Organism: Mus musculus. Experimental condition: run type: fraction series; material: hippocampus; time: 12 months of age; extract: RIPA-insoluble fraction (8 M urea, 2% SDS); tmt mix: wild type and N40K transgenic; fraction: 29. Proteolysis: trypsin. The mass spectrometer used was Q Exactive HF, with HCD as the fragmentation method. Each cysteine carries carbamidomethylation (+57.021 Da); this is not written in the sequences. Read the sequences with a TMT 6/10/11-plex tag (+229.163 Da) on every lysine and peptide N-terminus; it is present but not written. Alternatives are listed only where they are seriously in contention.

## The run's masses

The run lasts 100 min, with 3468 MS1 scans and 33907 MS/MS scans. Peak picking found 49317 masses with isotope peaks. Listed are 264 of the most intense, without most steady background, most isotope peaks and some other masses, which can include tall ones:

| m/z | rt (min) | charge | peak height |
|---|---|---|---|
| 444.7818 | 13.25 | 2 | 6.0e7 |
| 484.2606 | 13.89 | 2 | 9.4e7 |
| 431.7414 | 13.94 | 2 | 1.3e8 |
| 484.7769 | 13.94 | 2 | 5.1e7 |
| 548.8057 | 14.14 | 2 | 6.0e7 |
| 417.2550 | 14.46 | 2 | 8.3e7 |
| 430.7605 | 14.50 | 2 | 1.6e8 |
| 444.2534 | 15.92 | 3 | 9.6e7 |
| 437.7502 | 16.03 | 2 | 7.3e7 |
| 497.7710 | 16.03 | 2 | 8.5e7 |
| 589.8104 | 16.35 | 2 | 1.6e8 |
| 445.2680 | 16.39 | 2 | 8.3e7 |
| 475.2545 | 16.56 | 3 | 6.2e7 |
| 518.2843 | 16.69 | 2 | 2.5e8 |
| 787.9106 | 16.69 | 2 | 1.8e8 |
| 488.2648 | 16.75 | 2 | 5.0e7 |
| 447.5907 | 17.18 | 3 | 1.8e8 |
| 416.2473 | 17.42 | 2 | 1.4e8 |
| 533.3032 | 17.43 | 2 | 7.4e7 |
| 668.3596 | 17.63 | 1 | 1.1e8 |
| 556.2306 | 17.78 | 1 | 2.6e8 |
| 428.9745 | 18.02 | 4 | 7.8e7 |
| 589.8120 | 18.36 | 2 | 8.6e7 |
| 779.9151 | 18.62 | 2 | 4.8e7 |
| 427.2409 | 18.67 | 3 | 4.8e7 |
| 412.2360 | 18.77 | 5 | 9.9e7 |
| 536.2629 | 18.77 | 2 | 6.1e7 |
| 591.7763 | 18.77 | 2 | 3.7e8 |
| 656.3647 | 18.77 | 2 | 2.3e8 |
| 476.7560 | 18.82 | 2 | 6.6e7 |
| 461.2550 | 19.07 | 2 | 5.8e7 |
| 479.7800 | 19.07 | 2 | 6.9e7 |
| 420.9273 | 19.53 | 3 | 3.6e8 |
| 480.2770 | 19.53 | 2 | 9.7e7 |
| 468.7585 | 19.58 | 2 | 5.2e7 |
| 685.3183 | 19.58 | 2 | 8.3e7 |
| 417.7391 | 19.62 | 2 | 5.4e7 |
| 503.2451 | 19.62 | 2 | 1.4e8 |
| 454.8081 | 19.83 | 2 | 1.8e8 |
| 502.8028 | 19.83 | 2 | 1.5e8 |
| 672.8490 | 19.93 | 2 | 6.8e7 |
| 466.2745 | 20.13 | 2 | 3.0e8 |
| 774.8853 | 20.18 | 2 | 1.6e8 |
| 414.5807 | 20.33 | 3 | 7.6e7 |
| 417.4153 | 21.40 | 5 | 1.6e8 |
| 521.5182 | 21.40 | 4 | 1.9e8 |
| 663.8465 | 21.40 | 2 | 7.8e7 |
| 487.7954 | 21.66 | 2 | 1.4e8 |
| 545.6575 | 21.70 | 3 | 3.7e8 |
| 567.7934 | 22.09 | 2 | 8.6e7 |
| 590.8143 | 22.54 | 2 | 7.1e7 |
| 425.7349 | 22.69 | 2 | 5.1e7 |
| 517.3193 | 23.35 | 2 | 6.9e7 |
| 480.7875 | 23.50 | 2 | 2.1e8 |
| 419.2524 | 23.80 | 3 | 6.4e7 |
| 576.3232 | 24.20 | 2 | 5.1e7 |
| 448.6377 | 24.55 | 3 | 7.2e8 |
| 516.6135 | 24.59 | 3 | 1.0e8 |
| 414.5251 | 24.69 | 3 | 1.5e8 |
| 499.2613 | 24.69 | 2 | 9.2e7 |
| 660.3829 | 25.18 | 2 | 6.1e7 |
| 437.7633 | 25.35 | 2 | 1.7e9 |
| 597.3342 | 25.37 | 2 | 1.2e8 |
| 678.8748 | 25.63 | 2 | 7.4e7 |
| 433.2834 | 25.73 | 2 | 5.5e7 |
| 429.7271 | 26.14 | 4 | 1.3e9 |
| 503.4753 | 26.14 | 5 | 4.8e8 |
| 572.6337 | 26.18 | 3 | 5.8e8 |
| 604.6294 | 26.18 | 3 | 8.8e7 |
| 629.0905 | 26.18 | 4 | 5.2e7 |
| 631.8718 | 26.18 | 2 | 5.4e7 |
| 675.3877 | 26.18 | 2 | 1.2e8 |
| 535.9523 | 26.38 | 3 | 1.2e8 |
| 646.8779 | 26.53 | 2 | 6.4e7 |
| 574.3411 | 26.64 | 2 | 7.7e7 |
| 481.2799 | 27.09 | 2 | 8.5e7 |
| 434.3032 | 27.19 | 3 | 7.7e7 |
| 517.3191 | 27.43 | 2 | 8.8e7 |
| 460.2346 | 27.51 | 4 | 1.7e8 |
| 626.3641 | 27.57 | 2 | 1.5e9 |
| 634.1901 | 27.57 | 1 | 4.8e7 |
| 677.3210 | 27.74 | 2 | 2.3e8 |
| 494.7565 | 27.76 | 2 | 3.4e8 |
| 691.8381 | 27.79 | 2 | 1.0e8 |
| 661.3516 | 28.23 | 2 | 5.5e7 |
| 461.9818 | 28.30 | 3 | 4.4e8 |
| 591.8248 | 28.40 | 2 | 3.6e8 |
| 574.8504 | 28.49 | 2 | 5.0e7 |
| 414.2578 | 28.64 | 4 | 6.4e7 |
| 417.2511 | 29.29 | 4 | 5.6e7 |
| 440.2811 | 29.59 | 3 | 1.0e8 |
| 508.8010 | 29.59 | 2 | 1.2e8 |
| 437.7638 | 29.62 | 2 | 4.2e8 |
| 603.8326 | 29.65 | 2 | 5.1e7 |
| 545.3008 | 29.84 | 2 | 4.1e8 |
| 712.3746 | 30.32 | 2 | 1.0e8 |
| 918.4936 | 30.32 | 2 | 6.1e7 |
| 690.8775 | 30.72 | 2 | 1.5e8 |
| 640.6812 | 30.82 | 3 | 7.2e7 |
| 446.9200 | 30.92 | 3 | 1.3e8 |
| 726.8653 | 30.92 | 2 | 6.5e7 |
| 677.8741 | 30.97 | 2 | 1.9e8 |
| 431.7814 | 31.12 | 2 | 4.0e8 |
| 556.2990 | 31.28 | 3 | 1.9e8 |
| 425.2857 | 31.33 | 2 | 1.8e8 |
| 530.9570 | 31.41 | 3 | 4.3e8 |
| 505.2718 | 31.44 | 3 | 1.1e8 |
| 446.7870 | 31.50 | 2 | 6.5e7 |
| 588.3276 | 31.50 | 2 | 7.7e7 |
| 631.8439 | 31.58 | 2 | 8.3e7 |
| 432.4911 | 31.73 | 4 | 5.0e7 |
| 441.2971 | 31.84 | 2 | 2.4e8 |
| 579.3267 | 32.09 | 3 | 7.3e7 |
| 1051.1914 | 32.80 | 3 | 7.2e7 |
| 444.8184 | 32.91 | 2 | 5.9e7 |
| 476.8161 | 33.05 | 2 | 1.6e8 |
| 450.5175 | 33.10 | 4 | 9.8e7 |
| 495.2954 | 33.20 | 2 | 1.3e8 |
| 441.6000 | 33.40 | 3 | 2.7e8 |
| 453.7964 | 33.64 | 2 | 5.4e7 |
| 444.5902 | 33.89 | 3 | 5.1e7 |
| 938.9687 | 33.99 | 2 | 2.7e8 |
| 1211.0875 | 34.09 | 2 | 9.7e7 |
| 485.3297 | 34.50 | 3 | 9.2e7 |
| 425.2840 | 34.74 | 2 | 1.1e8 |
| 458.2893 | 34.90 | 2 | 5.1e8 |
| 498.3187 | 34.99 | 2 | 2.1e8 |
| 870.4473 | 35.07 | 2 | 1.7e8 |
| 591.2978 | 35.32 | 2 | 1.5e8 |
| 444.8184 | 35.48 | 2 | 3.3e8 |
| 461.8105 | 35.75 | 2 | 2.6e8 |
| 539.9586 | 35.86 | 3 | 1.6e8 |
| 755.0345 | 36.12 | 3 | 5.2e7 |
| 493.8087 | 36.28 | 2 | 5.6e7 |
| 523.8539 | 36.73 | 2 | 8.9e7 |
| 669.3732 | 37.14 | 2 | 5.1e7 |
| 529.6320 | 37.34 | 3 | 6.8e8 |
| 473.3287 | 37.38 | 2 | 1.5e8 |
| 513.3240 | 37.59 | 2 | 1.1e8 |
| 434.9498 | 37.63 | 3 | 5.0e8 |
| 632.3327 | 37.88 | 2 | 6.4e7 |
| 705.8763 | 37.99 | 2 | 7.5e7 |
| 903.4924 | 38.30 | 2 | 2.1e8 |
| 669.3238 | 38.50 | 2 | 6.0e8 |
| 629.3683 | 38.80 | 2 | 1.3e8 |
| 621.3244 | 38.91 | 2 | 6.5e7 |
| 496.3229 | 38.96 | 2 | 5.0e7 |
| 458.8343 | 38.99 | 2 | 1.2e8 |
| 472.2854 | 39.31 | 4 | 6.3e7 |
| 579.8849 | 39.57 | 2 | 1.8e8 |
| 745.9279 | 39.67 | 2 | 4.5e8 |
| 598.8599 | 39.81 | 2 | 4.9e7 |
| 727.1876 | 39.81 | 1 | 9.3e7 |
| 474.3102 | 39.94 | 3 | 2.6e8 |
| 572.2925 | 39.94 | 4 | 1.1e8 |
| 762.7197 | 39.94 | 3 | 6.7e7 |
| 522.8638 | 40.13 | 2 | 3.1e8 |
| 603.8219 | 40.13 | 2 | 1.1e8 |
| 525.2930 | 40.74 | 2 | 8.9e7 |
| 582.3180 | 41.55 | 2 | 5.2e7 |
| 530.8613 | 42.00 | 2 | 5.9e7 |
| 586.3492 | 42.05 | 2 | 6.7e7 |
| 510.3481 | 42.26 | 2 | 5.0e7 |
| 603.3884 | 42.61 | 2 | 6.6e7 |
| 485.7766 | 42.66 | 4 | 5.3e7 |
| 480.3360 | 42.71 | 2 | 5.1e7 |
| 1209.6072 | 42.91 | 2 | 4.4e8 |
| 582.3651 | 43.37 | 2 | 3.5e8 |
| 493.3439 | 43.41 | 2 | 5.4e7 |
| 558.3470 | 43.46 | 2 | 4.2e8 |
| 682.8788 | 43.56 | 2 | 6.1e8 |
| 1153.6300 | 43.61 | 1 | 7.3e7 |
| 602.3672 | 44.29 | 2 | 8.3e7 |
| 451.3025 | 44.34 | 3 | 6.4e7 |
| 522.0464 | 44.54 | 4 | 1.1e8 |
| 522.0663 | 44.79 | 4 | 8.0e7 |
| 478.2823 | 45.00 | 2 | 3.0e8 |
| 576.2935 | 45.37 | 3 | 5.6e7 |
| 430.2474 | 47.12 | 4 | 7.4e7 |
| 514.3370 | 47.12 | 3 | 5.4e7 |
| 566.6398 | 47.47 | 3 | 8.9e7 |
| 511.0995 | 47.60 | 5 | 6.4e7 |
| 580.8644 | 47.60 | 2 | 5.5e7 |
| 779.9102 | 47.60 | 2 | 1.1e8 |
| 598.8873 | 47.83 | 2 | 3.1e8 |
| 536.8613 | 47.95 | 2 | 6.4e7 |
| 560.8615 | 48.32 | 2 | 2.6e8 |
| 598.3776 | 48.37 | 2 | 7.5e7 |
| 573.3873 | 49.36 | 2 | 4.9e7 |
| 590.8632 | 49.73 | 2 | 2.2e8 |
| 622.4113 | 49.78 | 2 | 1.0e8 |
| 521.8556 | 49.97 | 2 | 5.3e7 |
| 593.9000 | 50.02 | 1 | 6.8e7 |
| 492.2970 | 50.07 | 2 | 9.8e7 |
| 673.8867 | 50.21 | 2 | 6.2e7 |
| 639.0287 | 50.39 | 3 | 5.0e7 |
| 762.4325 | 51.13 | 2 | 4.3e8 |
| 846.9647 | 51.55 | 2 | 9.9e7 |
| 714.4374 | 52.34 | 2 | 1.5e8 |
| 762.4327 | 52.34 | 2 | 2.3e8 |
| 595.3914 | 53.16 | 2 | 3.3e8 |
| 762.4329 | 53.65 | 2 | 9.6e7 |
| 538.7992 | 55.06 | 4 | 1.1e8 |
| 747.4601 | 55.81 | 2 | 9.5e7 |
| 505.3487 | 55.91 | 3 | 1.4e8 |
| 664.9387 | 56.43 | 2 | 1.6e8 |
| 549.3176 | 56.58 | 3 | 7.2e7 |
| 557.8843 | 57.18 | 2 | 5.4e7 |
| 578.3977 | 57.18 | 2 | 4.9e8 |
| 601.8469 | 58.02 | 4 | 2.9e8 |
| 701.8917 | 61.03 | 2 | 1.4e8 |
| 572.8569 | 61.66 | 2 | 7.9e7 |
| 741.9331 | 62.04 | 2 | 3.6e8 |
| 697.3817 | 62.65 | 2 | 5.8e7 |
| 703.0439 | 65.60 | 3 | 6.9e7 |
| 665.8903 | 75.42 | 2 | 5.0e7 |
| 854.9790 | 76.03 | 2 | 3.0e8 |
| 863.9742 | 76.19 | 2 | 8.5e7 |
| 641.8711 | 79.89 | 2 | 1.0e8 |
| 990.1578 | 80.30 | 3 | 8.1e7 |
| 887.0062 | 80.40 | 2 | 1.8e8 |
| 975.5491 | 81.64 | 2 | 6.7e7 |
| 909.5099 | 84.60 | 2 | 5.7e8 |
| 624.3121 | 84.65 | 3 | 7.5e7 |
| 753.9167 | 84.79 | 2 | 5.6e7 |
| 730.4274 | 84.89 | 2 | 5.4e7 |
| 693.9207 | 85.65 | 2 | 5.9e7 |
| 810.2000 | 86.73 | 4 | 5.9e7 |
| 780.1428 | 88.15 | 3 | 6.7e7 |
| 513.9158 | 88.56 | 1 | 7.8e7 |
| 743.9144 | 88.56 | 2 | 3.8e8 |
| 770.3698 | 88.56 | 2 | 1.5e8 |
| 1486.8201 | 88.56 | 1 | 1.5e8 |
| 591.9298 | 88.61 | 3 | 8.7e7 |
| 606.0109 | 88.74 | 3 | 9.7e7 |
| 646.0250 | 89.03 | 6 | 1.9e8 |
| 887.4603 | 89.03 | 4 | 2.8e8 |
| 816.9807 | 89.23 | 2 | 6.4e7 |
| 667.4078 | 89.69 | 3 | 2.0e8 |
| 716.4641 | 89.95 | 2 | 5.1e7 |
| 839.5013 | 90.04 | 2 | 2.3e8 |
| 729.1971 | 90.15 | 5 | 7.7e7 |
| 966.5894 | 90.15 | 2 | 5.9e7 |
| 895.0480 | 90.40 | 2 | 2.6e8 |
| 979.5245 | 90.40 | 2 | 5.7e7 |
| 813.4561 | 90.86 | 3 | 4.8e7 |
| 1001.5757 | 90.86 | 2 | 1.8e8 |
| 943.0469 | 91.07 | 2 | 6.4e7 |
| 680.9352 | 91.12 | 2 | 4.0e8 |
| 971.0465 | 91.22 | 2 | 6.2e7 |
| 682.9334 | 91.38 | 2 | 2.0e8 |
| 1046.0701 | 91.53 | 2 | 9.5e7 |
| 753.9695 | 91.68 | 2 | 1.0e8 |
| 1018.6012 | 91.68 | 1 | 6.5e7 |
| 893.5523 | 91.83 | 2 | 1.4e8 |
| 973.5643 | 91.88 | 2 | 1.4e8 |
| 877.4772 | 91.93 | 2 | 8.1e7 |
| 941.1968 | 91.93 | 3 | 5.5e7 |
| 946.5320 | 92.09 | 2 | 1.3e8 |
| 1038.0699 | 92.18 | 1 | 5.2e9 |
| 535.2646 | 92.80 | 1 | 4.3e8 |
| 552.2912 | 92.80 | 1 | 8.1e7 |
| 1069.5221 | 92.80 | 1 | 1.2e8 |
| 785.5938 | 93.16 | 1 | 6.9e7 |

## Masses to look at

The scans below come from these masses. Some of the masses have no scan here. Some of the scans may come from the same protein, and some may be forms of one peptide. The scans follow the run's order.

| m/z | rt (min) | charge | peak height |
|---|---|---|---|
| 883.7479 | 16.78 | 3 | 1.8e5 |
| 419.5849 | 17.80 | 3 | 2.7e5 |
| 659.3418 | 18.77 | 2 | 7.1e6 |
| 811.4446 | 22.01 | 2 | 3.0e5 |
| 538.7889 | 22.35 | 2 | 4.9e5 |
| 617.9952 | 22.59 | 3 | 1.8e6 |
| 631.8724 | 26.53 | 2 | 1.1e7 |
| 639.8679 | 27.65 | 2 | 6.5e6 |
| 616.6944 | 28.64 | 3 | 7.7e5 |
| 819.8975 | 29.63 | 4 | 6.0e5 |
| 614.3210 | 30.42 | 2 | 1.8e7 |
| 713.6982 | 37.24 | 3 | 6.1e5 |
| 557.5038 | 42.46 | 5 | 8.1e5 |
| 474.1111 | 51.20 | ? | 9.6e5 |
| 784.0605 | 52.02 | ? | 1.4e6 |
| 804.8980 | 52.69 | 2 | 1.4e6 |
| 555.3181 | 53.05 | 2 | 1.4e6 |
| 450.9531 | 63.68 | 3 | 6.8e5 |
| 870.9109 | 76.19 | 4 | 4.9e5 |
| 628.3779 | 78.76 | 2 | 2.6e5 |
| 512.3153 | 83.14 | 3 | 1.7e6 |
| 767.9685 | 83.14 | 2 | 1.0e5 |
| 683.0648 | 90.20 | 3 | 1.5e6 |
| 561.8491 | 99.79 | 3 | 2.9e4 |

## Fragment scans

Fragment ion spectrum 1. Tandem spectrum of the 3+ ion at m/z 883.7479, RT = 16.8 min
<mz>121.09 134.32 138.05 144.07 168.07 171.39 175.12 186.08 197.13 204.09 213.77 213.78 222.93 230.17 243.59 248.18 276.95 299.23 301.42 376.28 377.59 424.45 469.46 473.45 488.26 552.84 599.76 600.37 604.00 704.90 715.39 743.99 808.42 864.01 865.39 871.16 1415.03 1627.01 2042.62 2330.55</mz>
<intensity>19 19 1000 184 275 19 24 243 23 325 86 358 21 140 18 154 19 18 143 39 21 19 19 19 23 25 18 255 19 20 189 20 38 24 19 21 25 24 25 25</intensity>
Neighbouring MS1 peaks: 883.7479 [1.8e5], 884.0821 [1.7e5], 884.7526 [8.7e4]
Assignment: none found

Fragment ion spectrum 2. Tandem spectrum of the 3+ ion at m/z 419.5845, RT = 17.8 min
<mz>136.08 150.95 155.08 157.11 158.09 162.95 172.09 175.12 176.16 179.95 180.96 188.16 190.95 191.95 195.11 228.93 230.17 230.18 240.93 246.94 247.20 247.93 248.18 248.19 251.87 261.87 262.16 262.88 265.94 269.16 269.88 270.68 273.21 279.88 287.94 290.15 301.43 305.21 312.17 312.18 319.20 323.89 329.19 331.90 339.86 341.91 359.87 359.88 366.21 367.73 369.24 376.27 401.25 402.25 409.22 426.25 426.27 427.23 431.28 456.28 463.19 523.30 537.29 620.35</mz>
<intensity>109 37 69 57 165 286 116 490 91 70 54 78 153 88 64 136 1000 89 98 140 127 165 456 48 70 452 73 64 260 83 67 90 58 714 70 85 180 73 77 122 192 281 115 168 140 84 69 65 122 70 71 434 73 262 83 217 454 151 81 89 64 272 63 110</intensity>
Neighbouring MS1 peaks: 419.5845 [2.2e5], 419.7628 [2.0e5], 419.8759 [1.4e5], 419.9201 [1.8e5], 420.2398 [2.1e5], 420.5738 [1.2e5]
Assignment: RGPPPPPPGR (confident)
What each peak is: y1-H2O 157.11 | y1-NH3 158.09 | y1 175.12 | whole tag 230.17 | b3-NH3 2+ 262.16 | b3 2+ 270.68 | y3-NH3 312.17 | b4 2+ 319.20 | y3 329.19 | b5 2+ 367.73 | y4-NH3 409.22 | y4 426.25 | b2-NH3 426.27 | y5 523.30 | y6 620.35

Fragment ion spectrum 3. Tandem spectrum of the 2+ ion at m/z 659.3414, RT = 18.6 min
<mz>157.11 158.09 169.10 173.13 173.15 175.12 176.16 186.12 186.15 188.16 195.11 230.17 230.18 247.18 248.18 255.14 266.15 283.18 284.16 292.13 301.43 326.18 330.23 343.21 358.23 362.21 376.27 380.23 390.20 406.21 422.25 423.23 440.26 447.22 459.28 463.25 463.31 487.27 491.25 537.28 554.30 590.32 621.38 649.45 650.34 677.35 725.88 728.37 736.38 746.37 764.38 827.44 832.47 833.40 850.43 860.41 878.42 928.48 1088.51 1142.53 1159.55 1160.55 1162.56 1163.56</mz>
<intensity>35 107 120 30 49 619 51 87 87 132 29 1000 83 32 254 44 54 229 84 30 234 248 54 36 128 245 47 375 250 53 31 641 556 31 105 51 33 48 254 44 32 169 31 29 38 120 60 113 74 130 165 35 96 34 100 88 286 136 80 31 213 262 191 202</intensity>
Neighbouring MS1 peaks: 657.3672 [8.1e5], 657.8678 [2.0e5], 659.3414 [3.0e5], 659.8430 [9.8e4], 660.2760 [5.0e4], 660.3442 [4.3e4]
Assignment: CTVSSNPPAR (confident)
What each peak is: y1-H2O 157.11 | y1-NH3 158.09 | int(PA) 169.10 | y1 175.12 | int(PP) 195.11 | whole tag 230.17 | int(PPA) 266.15 | y3-NH3 326.18 | y3 343.21 | a1 362.21 | b1 390.20 | y4-H2O 422.25 | y4-NH3 423.23 | y4 440.26 | a2 463.25 | b2 491.25 | y5-NH3 537.28 | y5 554.30 | b3 590.32 | prec-H2O 2+ 650.34 | b4 677.35 | y7 728.37 | a5 736.38 | b5-H2O 746.37 | b5 764.38 | y8 827.44 | a6 850.43 | b6-H2O 860.41 | b6 878.42 | y9 928.48

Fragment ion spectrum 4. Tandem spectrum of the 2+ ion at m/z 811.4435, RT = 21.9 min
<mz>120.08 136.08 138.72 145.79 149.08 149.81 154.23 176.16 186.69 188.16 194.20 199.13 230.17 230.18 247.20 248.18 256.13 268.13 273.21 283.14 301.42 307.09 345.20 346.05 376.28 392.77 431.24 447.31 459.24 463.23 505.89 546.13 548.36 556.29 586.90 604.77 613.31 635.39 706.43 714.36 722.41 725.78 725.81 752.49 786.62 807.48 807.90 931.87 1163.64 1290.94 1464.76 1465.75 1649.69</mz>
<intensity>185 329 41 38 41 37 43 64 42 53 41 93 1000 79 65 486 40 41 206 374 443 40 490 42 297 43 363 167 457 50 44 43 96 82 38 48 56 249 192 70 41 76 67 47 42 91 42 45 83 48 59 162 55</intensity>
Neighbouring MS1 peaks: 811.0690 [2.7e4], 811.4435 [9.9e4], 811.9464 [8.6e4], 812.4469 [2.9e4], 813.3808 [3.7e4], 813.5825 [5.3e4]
Assignment: DNPGTTTASTAK (confident)
What each peak is: whole tag 230.17 | int(PGT) 256.13 | b1 345.20 | y1 376.28 | a2 431.24 | y2 447.31 | b2 459.24 | y3 548.36 | b3 556.29 | b4 613.31 | y4 635.39 | y5 706.43 | b5 714.36 | y6 807.48 | y10 1163.64

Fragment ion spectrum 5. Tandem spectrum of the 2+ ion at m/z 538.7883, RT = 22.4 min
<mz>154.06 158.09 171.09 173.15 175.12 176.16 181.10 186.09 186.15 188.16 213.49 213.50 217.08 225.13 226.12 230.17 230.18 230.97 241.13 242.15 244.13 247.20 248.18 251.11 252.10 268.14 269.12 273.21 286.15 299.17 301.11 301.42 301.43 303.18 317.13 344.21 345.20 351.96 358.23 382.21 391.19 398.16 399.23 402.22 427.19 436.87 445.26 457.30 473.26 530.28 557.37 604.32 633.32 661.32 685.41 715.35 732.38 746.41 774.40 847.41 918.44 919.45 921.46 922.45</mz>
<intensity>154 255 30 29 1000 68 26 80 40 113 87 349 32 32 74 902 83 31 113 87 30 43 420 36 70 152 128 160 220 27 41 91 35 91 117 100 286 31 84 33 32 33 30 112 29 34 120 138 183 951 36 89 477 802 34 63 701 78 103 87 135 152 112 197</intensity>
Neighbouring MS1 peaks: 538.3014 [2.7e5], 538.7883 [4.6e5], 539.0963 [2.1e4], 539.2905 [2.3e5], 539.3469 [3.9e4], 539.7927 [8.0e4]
Assignment: DGAGMIQR (confident)
What each peak is: y1-NH3 158.09 | y1 175.12 | int(GAG) 186.09 | whole tag 230.17 | int(IQ) 242.15 | y2-NH3 286.15 | y2 303.18 | int(GAGM) 317.13 | b1 345.20 | y3-NH3 399.23 | b2 402.22 | a3 445.26 | b3 473.26 | b4 530.28 | y5 604.32 | a5 633.32 | b5 661.32 | y7-NH3 715.35 | y7 732.38 | a6 746.41 | b6 774.40

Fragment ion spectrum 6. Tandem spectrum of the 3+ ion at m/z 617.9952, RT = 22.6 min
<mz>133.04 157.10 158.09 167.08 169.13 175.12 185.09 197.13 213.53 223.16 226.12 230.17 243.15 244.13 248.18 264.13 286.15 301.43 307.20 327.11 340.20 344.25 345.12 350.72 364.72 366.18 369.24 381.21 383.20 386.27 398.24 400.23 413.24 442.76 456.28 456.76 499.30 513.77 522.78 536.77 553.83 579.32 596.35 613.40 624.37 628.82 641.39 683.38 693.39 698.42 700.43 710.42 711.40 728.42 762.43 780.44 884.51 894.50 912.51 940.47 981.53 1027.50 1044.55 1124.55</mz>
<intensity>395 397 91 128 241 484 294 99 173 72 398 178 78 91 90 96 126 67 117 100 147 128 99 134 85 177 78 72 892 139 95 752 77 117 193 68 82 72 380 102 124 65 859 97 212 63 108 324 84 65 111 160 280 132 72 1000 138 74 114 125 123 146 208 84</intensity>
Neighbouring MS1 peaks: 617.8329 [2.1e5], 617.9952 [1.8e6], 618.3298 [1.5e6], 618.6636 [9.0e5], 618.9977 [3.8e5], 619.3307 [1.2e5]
Assignment: RSPASPSCPSPVPQR (confident)
What each peak is: immonium C(cam) 133.04 | int(SP-CO) 157.10 | y1-NH3 158.09 | int(SP-H2O) 167.08 | int(PV-CO) 169.13 | y1 175.12 | int(SP) 185.09 | int(PV) 197.13 | int(PQ) 226.12 | whole tag 230.17 | y2-NH3 286.15 | int(PSC-H2O) 327.11 | int(PSC) 345.12 | b5 2+ 364.72 | int(PSPV) 381.21 | y3-NH3 383.20 | b1 386.27 | y3 400.23 | b6 2+ 413.24 | b2-NH3 456.28 | b7 2+ 456.76 | y4 499.30 | b8 2+ 536.77 | y5-NH3 579.32 | y5 596.35 | a4 613.40 | b4-NH3 624.37 | b10 2+ 628.82 | b4 641.39 | y6 683.38 | a5 700.43 | b5-H2O 710.42 | b5-NH3 711.40 | b5 728.42 | y7-H2O 762.43 | y7 780.44 | a7 884.51 | b7-H2O 894.50 | b7 912.51 | y8 940.47 | y9 1027.50 | y10 1124.55

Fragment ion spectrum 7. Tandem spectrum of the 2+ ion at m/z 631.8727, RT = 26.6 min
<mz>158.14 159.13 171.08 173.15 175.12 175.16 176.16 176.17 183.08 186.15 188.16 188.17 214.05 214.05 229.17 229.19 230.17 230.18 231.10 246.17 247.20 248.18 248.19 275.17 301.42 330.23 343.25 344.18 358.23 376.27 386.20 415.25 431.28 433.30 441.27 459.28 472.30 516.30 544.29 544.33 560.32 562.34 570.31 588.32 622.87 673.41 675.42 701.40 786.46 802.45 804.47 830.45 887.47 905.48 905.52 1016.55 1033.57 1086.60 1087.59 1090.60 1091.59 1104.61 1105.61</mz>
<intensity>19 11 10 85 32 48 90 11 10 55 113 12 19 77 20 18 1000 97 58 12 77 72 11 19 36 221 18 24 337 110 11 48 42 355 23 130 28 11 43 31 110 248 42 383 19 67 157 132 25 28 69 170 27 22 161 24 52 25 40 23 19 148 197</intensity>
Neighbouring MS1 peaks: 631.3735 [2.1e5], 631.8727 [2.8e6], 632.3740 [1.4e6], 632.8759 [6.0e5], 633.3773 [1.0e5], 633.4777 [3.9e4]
Assignment: QTEIEGK (confident)
What each peak is: whole tag 230.17 | int(TE) 231.10 | a1 330.23 | int(TEI) 344.18 | b1 358.23 | y1 376.27 | a2 431.28 | y2 433.30 | b2-H2O 441.27 | b2 459.28 | y3-H2O 544.33 | a3 560.32 | y3 562.34 | b3-H2O 570.31 | b3 588.32 | prec-H2O 2+ 622.87 | a4 673.41 | y4 675.42 | b4 701.40 | y5-H2O 786.46 | a5 802.45 | y5 804.47 | b5 830.45 | b6 887.47 | y6 905.52

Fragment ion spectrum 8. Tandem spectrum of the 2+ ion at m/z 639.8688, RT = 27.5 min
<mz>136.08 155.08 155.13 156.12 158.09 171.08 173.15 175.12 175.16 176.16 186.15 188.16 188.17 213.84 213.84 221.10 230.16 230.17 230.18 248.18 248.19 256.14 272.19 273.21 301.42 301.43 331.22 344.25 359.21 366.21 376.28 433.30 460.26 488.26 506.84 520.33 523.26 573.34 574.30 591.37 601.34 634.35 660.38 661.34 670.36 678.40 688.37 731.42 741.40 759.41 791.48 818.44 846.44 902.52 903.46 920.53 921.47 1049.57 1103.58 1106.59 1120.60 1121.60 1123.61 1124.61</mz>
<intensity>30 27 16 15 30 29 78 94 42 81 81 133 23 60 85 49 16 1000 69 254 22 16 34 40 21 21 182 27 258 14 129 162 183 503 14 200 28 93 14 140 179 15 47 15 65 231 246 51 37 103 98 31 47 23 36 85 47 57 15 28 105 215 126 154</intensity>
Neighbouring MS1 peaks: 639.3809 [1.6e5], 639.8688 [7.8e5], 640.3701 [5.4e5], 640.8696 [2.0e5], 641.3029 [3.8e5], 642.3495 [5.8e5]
Assignment: EELSASGK (confident)
What each peak is: whole tag 230.17 | a1 331.22 | b1 359.21 | y1 376.28 | y2 433.30 | a2 460.26 | b2 488.26 | y3 520.33 | a3 573.34 | y4 591.37 | b3 601.34 | a4 660.38 | b4-H2O 670.36 | y5 678.40 | b4 688.37 | a5 731.42 | b5-H2O 741.40 | b5 759.41 | y6 791.48 | a6 818.44 | b6 846.44 | y7-H2O 902.52 | b7 903.46 | y7 920.53

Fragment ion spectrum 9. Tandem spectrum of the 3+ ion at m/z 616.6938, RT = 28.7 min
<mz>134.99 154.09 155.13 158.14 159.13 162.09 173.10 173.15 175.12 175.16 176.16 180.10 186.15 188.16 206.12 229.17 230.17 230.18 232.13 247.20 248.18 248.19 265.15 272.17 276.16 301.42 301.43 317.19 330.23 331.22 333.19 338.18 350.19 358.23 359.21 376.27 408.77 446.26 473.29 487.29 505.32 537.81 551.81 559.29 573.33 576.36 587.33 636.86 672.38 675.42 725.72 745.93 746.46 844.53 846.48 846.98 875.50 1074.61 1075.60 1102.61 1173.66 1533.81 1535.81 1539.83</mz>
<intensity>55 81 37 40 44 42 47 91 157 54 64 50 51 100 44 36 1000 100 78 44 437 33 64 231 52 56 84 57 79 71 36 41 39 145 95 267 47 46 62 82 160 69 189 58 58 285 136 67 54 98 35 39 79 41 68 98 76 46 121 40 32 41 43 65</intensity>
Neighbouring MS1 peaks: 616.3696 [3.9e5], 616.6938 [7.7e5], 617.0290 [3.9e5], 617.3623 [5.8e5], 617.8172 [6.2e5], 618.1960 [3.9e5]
Assignment: QKEEEAVAEK (confident)
What each peak is: whole tag 230.17 | a1 330.23 | b1 358.23 | y1 376.27 | b4 2+ 487.29 | y2 505.32 | b5 2+ 551.81 | y3 576.36 | b6 2+ 587.33 | b7 2+ 636.86 | b8 2+ 672.38 | y4 675.42 | y9 2+ 745.93 | y5 746.46 | b3 844.53 | y6 875.50 | b5 1102.61 | b6 1173.66

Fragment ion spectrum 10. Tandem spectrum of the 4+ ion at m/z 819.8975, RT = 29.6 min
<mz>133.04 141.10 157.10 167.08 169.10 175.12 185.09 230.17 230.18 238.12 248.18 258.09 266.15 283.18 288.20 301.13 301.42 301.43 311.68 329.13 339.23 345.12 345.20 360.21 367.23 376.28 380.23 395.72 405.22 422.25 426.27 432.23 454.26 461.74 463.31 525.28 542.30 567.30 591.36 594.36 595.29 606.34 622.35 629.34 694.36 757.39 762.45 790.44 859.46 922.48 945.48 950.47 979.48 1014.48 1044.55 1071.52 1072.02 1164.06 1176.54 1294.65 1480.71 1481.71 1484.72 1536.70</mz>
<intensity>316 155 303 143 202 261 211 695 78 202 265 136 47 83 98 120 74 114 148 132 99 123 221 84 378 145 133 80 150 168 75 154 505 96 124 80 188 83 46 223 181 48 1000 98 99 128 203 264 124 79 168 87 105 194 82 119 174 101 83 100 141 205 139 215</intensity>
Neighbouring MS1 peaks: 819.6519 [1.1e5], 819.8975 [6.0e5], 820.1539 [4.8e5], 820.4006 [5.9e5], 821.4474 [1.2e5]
Assignment: HSPAPACPSPSPPARPPPCAPCQSPAAQR picked at isotope +1 (confident)
What each peak is: immonium C(cam) 133.04 | y1 175.12 | whole tag 230.17 | int(PAP) 266.15 | b4 2+ 311.68 | int(PAC) 329.13 | a1 339.23 | int(CPS) 345.12 | b5 2+ 360.21 | b1 367.23 | b6 2+ 395.72 | int(PPAR) 422.25 | a2 426.27 | b2 454.26 | y5-NH3 525.28 | y5 542.30 | a4 594.36 | int(PSPPAR) 606.34 | b4 622.35 | y6 629.34 | y7 757.39 | a6 762.45 | b6 790.44 | a7 922.48 | b7 950.47 | y18 2+ 979.48 | y9 1014.48 | y20 2+ 1071.52 | y20 2+ isotope 1072.02 | y14 1536.70

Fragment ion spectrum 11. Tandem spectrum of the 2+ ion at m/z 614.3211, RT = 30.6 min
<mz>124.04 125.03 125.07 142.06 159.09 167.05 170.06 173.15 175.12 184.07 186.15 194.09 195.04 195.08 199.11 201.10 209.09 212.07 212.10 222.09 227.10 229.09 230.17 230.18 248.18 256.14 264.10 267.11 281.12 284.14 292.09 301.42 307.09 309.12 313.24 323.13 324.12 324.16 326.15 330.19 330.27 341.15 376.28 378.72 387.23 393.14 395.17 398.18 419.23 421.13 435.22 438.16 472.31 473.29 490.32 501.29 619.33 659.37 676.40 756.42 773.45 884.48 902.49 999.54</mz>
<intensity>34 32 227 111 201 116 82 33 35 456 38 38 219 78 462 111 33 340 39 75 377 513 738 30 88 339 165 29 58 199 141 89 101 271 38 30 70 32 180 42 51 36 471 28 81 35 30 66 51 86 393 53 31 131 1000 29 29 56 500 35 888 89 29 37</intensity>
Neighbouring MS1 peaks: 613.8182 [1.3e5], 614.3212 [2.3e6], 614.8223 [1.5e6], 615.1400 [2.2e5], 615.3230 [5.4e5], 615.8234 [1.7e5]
Assignment: not identified

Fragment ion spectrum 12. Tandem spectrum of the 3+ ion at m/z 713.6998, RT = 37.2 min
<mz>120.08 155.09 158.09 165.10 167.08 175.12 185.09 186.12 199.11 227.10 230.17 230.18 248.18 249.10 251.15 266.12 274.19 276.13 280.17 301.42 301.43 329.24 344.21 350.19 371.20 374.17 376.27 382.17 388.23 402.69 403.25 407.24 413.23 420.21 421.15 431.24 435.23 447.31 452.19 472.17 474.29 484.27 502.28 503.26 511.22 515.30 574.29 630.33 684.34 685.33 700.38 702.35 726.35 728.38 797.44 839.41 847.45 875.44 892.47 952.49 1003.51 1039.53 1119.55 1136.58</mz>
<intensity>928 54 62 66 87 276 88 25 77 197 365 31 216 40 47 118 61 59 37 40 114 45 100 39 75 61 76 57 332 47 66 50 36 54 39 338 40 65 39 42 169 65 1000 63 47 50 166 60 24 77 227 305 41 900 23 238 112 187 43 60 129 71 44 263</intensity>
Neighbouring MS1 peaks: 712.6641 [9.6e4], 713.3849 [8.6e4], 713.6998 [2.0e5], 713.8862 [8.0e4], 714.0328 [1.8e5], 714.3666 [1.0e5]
Assignment: NSAPEFQPSLHQADNVR (confident)
What each peak is: immonium F 120.08 | y1-NH3 158.09 | int(PS-H2O) 167.08 | y1 175.12 | int(PS) 185.09 | int(PE-CO) 199.11 | int(PE) 227.10 | whole tag 230.17 | int(LH) 251.15 | int(HQ) 266.12 | y2 274.19 | int(FQ) 276.13 | b1 344.21 | y3-NH3 371.20 | int(PEF) 374.17 | y3 388.23 | a2 403.25 | b2-H2O 413.23 | y7 2+ 420.21 | b2 431.24 | int(PSLH) 435.23 | int(HQAD) 452.19 | a3 474.29 | b3-H2O 484.27 | b3 502.28 | y4 503.26 | y5 574.29 | y6-H2O 684.34 | y6-NH3 685.33 | a5 700.38 | y6 702.35 | b5 728.38 | y7 839.41 | a6 847.45 | b6 875.44 | y8 952.49 | b7 1003.51 | y9 1039.53 | y10-NH3 1119.55 | y10 1136.58

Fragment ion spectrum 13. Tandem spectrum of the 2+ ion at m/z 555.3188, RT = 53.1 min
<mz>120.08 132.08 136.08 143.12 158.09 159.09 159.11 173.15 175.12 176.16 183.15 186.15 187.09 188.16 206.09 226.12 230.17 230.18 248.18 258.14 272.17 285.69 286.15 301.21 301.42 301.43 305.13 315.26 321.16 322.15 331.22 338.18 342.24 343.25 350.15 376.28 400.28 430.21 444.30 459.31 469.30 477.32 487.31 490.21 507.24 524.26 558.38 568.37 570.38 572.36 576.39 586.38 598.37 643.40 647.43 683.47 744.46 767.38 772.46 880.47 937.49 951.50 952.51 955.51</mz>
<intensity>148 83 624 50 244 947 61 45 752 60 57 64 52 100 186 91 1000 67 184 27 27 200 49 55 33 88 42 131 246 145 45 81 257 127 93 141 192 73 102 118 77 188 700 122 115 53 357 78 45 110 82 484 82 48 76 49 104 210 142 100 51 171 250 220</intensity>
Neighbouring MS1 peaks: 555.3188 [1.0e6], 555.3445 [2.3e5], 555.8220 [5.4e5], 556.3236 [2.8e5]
Assignment: IGSVWYR (confident)
What each peak is: immonium Y 136.08 | y1-NH3 158.09 | immonium W 159.09 | y1 175.12 | whole tag 230.17 | int(VW) 286.15 | a1 315.26 | y2-NH3 321.16 | int(WY-CO) 322.15 | y2 338.18 | b1 343.25 | int(WY) 350.15 | b2 400.28 | int(GSVW) 430.21 | a3 459.31 | b3-H2O 469.30 | b3 487.31 | y3-NH3 507.24 | y3 524.26 | a4 558.38 | b4-H2O 568.37 | b4 586.38 | a5 744.46 | y6 767.38 | b5 772.46

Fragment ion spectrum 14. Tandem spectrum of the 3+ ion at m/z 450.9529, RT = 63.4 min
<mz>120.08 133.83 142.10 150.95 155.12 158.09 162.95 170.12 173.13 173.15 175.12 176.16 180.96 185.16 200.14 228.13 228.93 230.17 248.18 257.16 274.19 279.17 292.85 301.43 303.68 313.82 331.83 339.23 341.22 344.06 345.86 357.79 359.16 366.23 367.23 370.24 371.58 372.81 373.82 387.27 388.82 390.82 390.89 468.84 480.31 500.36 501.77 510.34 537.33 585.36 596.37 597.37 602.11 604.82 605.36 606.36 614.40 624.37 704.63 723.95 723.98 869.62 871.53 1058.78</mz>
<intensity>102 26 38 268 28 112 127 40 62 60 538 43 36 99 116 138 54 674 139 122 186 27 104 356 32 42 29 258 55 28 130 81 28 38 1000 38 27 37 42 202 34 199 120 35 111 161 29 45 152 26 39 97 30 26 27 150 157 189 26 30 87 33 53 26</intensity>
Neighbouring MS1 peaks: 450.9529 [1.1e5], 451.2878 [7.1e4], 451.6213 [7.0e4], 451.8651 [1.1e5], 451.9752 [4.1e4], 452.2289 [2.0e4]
Assignment: HIGSLNLLVR (confident)
What each peak is: y1-NH3 158.09 | y1 175.12 | int(LN-CO) 200.14 | int(LN) 228.13 | whole tag 230.17 | y2-NH3 257.16 | y2 274.19 | b4-H2O 2+ 303.68 | a1 339.23 | int(LNL) 341.22 | b1 367.23 | y3-NH3 370.24 | y3 387.27 | b2 480.31 | y4 500.36 | b3 537.33 | a4 596.37 | y5-NH3 597.37 | b4-H2O 606.36 | y5 614.40 | b4 624.37 | y8 871.53

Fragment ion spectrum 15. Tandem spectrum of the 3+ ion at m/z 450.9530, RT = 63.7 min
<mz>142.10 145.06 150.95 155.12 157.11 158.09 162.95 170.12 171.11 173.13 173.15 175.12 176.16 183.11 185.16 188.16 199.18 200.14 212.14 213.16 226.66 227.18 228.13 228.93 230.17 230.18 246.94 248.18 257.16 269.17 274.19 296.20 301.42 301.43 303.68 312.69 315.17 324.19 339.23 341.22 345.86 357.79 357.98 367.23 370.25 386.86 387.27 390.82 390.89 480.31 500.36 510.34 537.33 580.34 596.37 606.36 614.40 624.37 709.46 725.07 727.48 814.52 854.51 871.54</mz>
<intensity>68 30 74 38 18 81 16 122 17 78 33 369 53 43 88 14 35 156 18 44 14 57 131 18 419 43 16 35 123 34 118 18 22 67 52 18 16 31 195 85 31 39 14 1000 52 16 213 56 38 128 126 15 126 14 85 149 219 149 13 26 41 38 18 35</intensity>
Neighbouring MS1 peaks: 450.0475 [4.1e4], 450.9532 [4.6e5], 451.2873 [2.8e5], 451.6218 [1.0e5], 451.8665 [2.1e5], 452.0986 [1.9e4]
Same precursor as scan 14 and at about the same time. Shared peaks include that scan's b3, b4, y1, y2, y3, y4, y5 and y8.
Assignment: HIGSLNLLVR (confident)
What each peak is: int(GS) 145.06 | y1-H2O 157.11 | y1-NH3 158.09 | int(IG) 171.11 | y1 175.12 | int(LV-CO) 185.16 | int(LL-CO) 199.18 | int(LN-CO) 200.14 | int(LV) 213.16 | int(LL) 227.18 | int(LN) 228.13 | whole tag 230.17 | y2-NH3 257.16 | b3 2+ 269.17 | y2 274.19 | b4-H2O 2+ 303.68 | b4 2+ 312.69 | int(SLN) 315.17 | a1 339.23 | int(LNL) 341.22 | b1 367.23 | y3-NH3 370.25 | y3 387.27 | b2 480.31 | y4 500.36 | b3 537.33 | a4 596.37 | b4-H2O 606.36 | y5 614.40 | b4 624.37 | y6 727.48 | y7 814.52 | y8-NH3 854.51 | y8 871.54

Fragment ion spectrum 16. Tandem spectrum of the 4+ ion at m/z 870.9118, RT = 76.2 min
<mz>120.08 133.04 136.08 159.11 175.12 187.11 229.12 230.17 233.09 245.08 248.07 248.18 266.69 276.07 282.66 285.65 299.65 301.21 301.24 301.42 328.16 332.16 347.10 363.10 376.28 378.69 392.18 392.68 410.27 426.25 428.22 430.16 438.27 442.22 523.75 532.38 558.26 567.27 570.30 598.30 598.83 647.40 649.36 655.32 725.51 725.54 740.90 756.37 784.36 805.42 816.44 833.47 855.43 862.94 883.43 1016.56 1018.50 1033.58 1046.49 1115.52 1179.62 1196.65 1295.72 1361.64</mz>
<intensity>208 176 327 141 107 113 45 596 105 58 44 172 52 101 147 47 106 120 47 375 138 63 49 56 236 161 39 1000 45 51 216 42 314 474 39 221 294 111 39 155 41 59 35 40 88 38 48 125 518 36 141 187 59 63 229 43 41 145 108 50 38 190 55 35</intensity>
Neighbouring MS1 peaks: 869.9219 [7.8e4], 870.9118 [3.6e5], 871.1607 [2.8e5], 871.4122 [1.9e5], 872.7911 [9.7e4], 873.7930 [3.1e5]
Assignment: AHCGEVYSVEFSCDENAVYSIGEDRK picked at isotope +1 (confident)
What each peak is: immonium F 120.08 | immonium C(cam) 133.04 | immonium Y 136.08 | int(SV-CO) 159.11 | int(SV) 187.11 | int(EV) 229.12 | whole tag 230.17 | int(DE) 245.08 | int(SC) 248.07 | y2 2+ 266.69 | int(CD) 276.07 | b3 2+ 299.65 | b1 301.21 | b4 2+ 328.16 | int(CGE) 347.10 | int(SCD) 363.10 | y1 376.28 | int(EVY) 392.18 | b5 2+ 392.68 | a2 410.27 | int(DENA) 430.16 | b2 438.27 | b6 2+ 442.22 | b7 2+ 523.75 | y2 532.38 | b8-H2O 2+ 558.26 | b8 2+ 567.27 | a3 570.30 | b3 598.30 | y8 2+ 598.83 | y3 647.40 | b4 655.32 | y11 2+ 740.90 | a5 756.37 | b5 784.36 | y12 2+ 805.42 | y5-NH3 816.44 | y5 833.47 | a6 855.43 | y13 2+ 862.94 | b6 883.43 | y7-NH3 1016.56 | a7 1018.50 | y7 1033.58 | b7 1046.49 | b8-H2O 1115.52 | y8-NH3 1179.62 | y8 1196.65 | y9 1295.72 | b10 1361.64

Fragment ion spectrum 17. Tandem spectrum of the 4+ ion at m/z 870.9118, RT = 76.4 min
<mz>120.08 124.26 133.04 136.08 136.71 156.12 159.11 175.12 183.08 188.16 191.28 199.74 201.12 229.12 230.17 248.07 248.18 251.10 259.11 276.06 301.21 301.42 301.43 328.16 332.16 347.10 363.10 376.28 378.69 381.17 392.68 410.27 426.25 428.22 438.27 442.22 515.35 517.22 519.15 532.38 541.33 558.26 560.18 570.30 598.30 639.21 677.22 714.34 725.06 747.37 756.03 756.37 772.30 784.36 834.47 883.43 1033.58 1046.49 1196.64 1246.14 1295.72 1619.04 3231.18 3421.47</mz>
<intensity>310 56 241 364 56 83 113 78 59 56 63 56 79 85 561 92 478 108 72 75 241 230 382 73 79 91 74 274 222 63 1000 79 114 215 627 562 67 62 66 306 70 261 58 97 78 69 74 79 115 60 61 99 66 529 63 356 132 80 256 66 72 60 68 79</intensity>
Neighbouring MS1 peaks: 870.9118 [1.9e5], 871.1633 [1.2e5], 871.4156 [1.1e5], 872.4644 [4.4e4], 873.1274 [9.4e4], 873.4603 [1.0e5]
Assignment: AHCGEVYSVEFSCDENAVYSIGEDRK picked at isotope +1 (leaning); alternatively AHCGEVYSVEFSCDEN(deam)AVYSIGEDRK (doubtful)
What each peak is under the best match: immonium F 120.08 | immonium C(cam) 133.04 | immonium Y 136.08 | int(SI) 201.12 | int(EV) 229.12 | whole tag 230.17 | int(SC) 248.07 | int(YS) 251.10 | int(CD) 276.06 | b1 301.21 | b4 2+ 328.16 | int(CGE) 347.10 | int(SCD) 363.10 | y1 376.28 | b5 2+ 392.68 | a2 410.27 | b2 438.27 | b6 2+ 442.22 | y2-NH3 515.35 | int(CDEN) 519.15 | y2 532.38 | b8-H2O 2+ 558.26 | a3 570.30 | b3 598.30 | a5 756.37 | b5 784.36 | b6 883.43 | y7 1033.58 | b7 1046.49 | y8 1196.64 | y9 1295.72

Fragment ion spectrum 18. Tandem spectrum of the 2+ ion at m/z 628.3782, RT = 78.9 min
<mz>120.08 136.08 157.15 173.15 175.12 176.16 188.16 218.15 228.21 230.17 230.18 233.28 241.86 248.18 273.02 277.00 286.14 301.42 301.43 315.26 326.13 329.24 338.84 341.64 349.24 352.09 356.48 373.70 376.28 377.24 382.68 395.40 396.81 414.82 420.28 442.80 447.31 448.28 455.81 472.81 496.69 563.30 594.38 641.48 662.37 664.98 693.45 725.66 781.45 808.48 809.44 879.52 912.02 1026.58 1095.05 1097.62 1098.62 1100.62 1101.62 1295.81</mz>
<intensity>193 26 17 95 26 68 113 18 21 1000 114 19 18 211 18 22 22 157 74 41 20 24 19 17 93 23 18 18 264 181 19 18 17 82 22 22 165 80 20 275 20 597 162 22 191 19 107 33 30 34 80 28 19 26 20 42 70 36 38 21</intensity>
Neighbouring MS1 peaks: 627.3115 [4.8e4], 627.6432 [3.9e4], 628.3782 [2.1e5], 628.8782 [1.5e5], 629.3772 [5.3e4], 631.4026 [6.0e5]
Assignment: FADVFAK (confident)
What each peak is: immonium F 120.08 | whole tag 230.17 | int(ADV) 286.14 | a1 349.24 | y1 376.28 | b1 377.24 | a2 420.28 | y2 447.31 | b2 448.28 | b3 563.30 | y3 594.38 | b4 662.37 | y4 693.45 | a5 781.45 | y5 808.48 | b5 809.44 | y6 879.52

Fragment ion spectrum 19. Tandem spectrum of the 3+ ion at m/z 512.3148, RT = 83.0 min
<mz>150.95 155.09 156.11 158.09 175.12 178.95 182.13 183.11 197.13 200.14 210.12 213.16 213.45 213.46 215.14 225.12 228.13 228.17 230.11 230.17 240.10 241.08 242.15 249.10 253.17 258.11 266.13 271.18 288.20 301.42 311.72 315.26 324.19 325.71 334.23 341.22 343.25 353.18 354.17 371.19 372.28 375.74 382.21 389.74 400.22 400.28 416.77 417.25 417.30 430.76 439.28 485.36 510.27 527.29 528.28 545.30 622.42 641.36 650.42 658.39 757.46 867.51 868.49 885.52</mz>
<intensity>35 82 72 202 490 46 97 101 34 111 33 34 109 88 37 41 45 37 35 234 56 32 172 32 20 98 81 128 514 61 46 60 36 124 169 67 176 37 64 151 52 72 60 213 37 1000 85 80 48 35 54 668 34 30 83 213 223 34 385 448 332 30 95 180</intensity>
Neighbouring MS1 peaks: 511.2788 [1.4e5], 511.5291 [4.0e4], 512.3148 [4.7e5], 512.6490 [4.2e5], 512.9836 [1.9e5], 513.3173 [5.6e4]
Assignment: LGLHQVLQELR (confident)
What each peak is: y1-NH3 158.09 | y1 175.12 | int(QV-CO) 200.14 | int(VL) 213.16 | int(QV) 228.13 | int(QE-CO) 230.11 | whole tag 230.17 | int(QE-H2O) 240.10 | int(LQ) 242.15 | int(QE) 258.11 | int(HQ) 266.13 | y2-NH3 271.18 | y2 288.20 | a1 315.26 | b4 2+ 325.71 | int(QVL) 341.22 | b1 343.25 | int(LQE-H2O) 353.18 | int(LQE) 371.19 | a2 372.28 | b5 2+ 389.74 | y3-NH3 400.22 | b2 400.28 | y3 417.25 | b6-NH3 2+ 430.76 | b6 2+ 439.28 | a3 485.36 | y4-H2O 527.29 | y4-NH3 528.28 | y4 545.30 | a4 622.42 | y5-NH3 641.36 | b4 650.42 | y5 658.39 | y6 757.46 | y7-H2O 867.51 | y7-NH3 868.49 | y7 885.52

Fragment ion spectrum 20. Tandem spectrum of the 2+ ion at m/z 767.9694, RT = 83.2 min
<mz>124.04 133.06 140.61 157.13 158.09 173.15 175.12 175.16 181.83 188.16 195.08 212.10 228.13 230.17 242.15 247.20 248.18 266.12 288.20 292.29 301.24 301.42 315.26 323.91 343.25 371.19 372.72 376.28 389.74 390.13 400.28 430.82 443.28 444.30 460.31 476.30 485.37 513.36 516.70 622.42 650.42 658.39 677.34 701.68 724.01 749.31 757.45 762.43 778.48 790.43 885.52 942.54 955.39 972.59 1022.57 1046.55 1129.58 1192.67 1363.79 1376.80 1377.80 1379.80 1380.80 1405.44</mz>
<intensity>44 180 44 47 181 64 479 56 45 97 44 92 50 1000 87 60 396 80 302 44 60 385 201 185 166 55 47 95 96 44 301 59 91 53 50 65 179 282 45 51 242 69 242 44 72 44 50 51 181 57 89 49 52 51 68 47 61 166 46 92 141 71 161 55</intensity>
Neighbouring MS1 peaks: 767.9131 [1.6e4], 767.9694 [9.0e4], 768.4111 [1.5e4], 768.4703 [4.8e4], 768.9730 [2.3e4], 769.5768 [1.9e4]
The same neutral mass as scan 19, at another charge and at about the same time. Shared peaks include that scan's b2, b4, b5 2+, y1, y2, y5, y6 and y7.
Assignment: LGLHQVLQELR (confident)
What each peak is: y1-NH3 158.09 | y1 175.12 | whole tag 230.17 | y2 288.20 | a1 315.26 | b1 343.25 | int(LQE) 371.19 | b5 2+ 389.74 | b2 400.28 | a3 485.37 | b3 513.36 | a4 622.42 | b4 650.42 | y5 658.39 | y6 757.45 | b5 778.48 | y7 885.52 | y8 1022.57 | y10 1192.67

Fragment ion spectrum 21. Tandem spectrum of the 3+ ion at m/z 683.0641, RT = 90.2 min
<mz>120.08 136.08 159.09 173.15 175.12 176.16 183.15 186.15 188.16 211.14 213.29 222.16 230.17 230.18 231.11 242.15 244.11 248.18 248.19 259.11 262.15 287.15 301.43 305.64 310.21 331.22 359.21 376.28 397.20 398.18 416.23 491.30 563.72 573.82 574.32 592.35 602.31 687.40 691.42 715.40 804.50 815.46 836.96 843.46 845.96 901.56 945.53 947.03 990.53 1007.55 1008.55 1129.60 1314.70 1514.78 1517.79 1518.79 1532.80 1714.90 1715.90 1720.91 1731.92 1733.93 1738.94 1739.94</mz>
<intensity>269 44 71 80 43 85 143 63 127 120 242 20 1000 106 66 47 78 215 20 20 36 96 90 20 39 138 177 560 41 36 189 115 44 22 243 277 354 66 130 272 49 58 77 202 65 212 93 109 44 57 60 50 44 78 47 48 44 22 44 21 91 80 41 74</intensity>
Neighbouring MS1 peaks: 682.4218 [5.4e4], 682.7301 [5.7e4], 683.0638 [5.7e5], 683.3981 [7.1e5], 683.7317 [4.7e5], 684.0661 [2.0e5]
Assignment: EGWLQFRPLVTDK (confident)
What each peak is: immonium F 120.08 | immonium W 159.09 | int(PL-CO) 183.15 | int(PL) 211.14 | whole tag 230.17 | int(LQ) 242.15 | int(GW) 244.11 | int(PLV) 310.21 | a1 331.22 | b1 359.21 | y1 376.28 | b2 416.23 | y2 491.30 | b7 2+ 573.82 | a3 574.32 | y3 592.35 | b3 602.31 | a4 687.40 | y4 691.42 | b4 715.40 | y5 804.50 | a5 815.46 | b5 843.46 | y6 901.56 | b6 990.53 | b7-NH3 1129.60

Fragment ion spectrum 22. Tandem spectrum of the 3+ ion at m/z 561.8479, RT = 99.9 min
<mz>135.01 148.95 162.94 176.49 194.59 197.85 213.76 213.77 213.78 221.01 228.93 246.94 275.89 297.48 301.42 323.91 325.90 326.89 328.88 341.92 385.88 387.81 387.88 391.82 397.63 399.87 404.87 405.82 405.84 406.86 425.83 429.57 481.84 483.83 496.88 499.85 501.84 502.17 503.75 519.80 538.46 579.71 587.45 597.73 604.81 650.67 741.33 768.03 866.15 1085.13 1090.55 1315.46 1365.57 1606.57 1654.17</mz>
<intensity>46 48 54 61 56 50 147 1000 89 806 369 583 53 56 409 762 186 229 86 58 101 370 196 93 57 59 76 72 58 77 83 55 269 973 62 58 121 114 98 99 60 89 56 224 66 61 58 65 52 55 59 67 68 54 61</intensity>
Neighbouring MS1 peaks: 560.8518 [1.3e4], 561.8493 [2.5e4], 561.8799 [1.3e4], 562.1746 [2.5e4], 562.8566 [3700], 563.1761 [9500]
Assignment: unassigned

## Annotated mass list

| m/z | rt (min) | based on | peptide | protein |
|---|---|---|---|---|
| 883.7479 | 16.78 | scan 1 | not assigned | - |
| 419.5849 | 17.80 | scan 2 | RGPPPPPPGR | Hnrnpk |
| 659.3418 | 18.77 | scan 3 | CTVSSNPPAR | Mdga1 |
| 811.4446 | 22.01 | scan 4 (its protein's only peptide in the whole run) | DNPGTTTASTAK | Fhl1 (or a close relative) (rests on one peptide) |
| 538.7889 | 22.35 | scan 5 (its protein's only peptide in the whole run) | DGAGMIQR | Sh2b1 (rests on one peptide) |
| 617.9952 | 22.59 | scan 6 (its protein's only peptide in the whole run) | RSPASPSCPSPVPQR | Tbkbp1 (rests on one peptide) |
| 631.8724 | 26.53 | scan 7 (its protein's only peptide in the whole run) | QTEIEGK | Pakap (rests on one peptide) |
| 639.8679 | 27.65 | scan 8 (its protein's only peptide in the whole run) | EELSASGK | Aifm3 (rests on one peptide) |
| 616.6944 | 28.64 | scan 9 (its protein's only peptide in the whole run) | QKEEEAVAEK | Map9 (rests on one peptide) |
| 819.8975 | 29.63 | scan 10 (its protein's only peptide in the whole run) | HSPAPACPSPSPPARPPPCAPCQSPAAQR picked at isotope +1 | Tbkbp1 (rests on one peptide) |
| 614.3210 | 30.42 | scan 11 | not assigned | - |
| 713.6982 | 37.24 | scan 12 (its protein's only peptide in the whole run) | NSAPEFQPSLHQADNVR | Crtc3 (rests on one peptide) |
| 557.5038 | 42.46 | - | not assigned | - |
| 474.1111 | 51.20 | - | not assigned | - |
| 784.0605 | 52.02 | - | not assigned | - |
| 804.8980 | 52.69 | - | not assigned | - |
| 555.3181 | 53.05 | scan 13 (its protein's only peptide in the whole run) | IGSVWYR | Nrbp2 (rests on one peptide) |
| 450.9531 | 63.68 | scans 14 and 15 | HIGSLNLLVR | Mdga1 |
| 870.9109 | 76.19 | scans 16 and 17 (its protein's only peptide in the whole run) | AHCGEVYSVEFSCDENAVYSIGEDRK picked at isotope +1 | Wdr91 (rests on one peptide) |
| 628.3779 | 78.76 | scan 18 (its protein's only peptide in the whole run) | FADVFAK | Amacr (rests on one peptide) |
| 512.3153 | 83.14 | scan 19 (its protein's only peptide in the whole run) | LGLHQVLQELR | Diaph1 (rests on one peptide) |
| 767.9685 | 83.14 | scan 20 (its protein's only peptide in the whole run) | LGLHQVLQELR | Diaph1 (rests on one peptide) |
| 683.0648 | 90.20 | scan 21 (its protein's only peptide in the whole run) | EGWLQFRPLVTDK | Arhgap21 (rests on one peptide) |
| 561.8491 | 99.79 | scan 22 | not assigned | - |

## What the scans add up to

- Scans 3, 14 and 15: 2 peptides of MAM domain-containing glycosylphosphatidylinositol anchor protein 1 (Mdga1, Q0PMG2). These scans cover residues 157-166 and 845-854 of its 956 residues.
- Scans 6 and 10: 2 peptides of TANK-binding kinase 1-binding protein 1 (Tbkbp1, A2A9T0). These scans cover residues 342-370 and 384-398 of its 611 residues.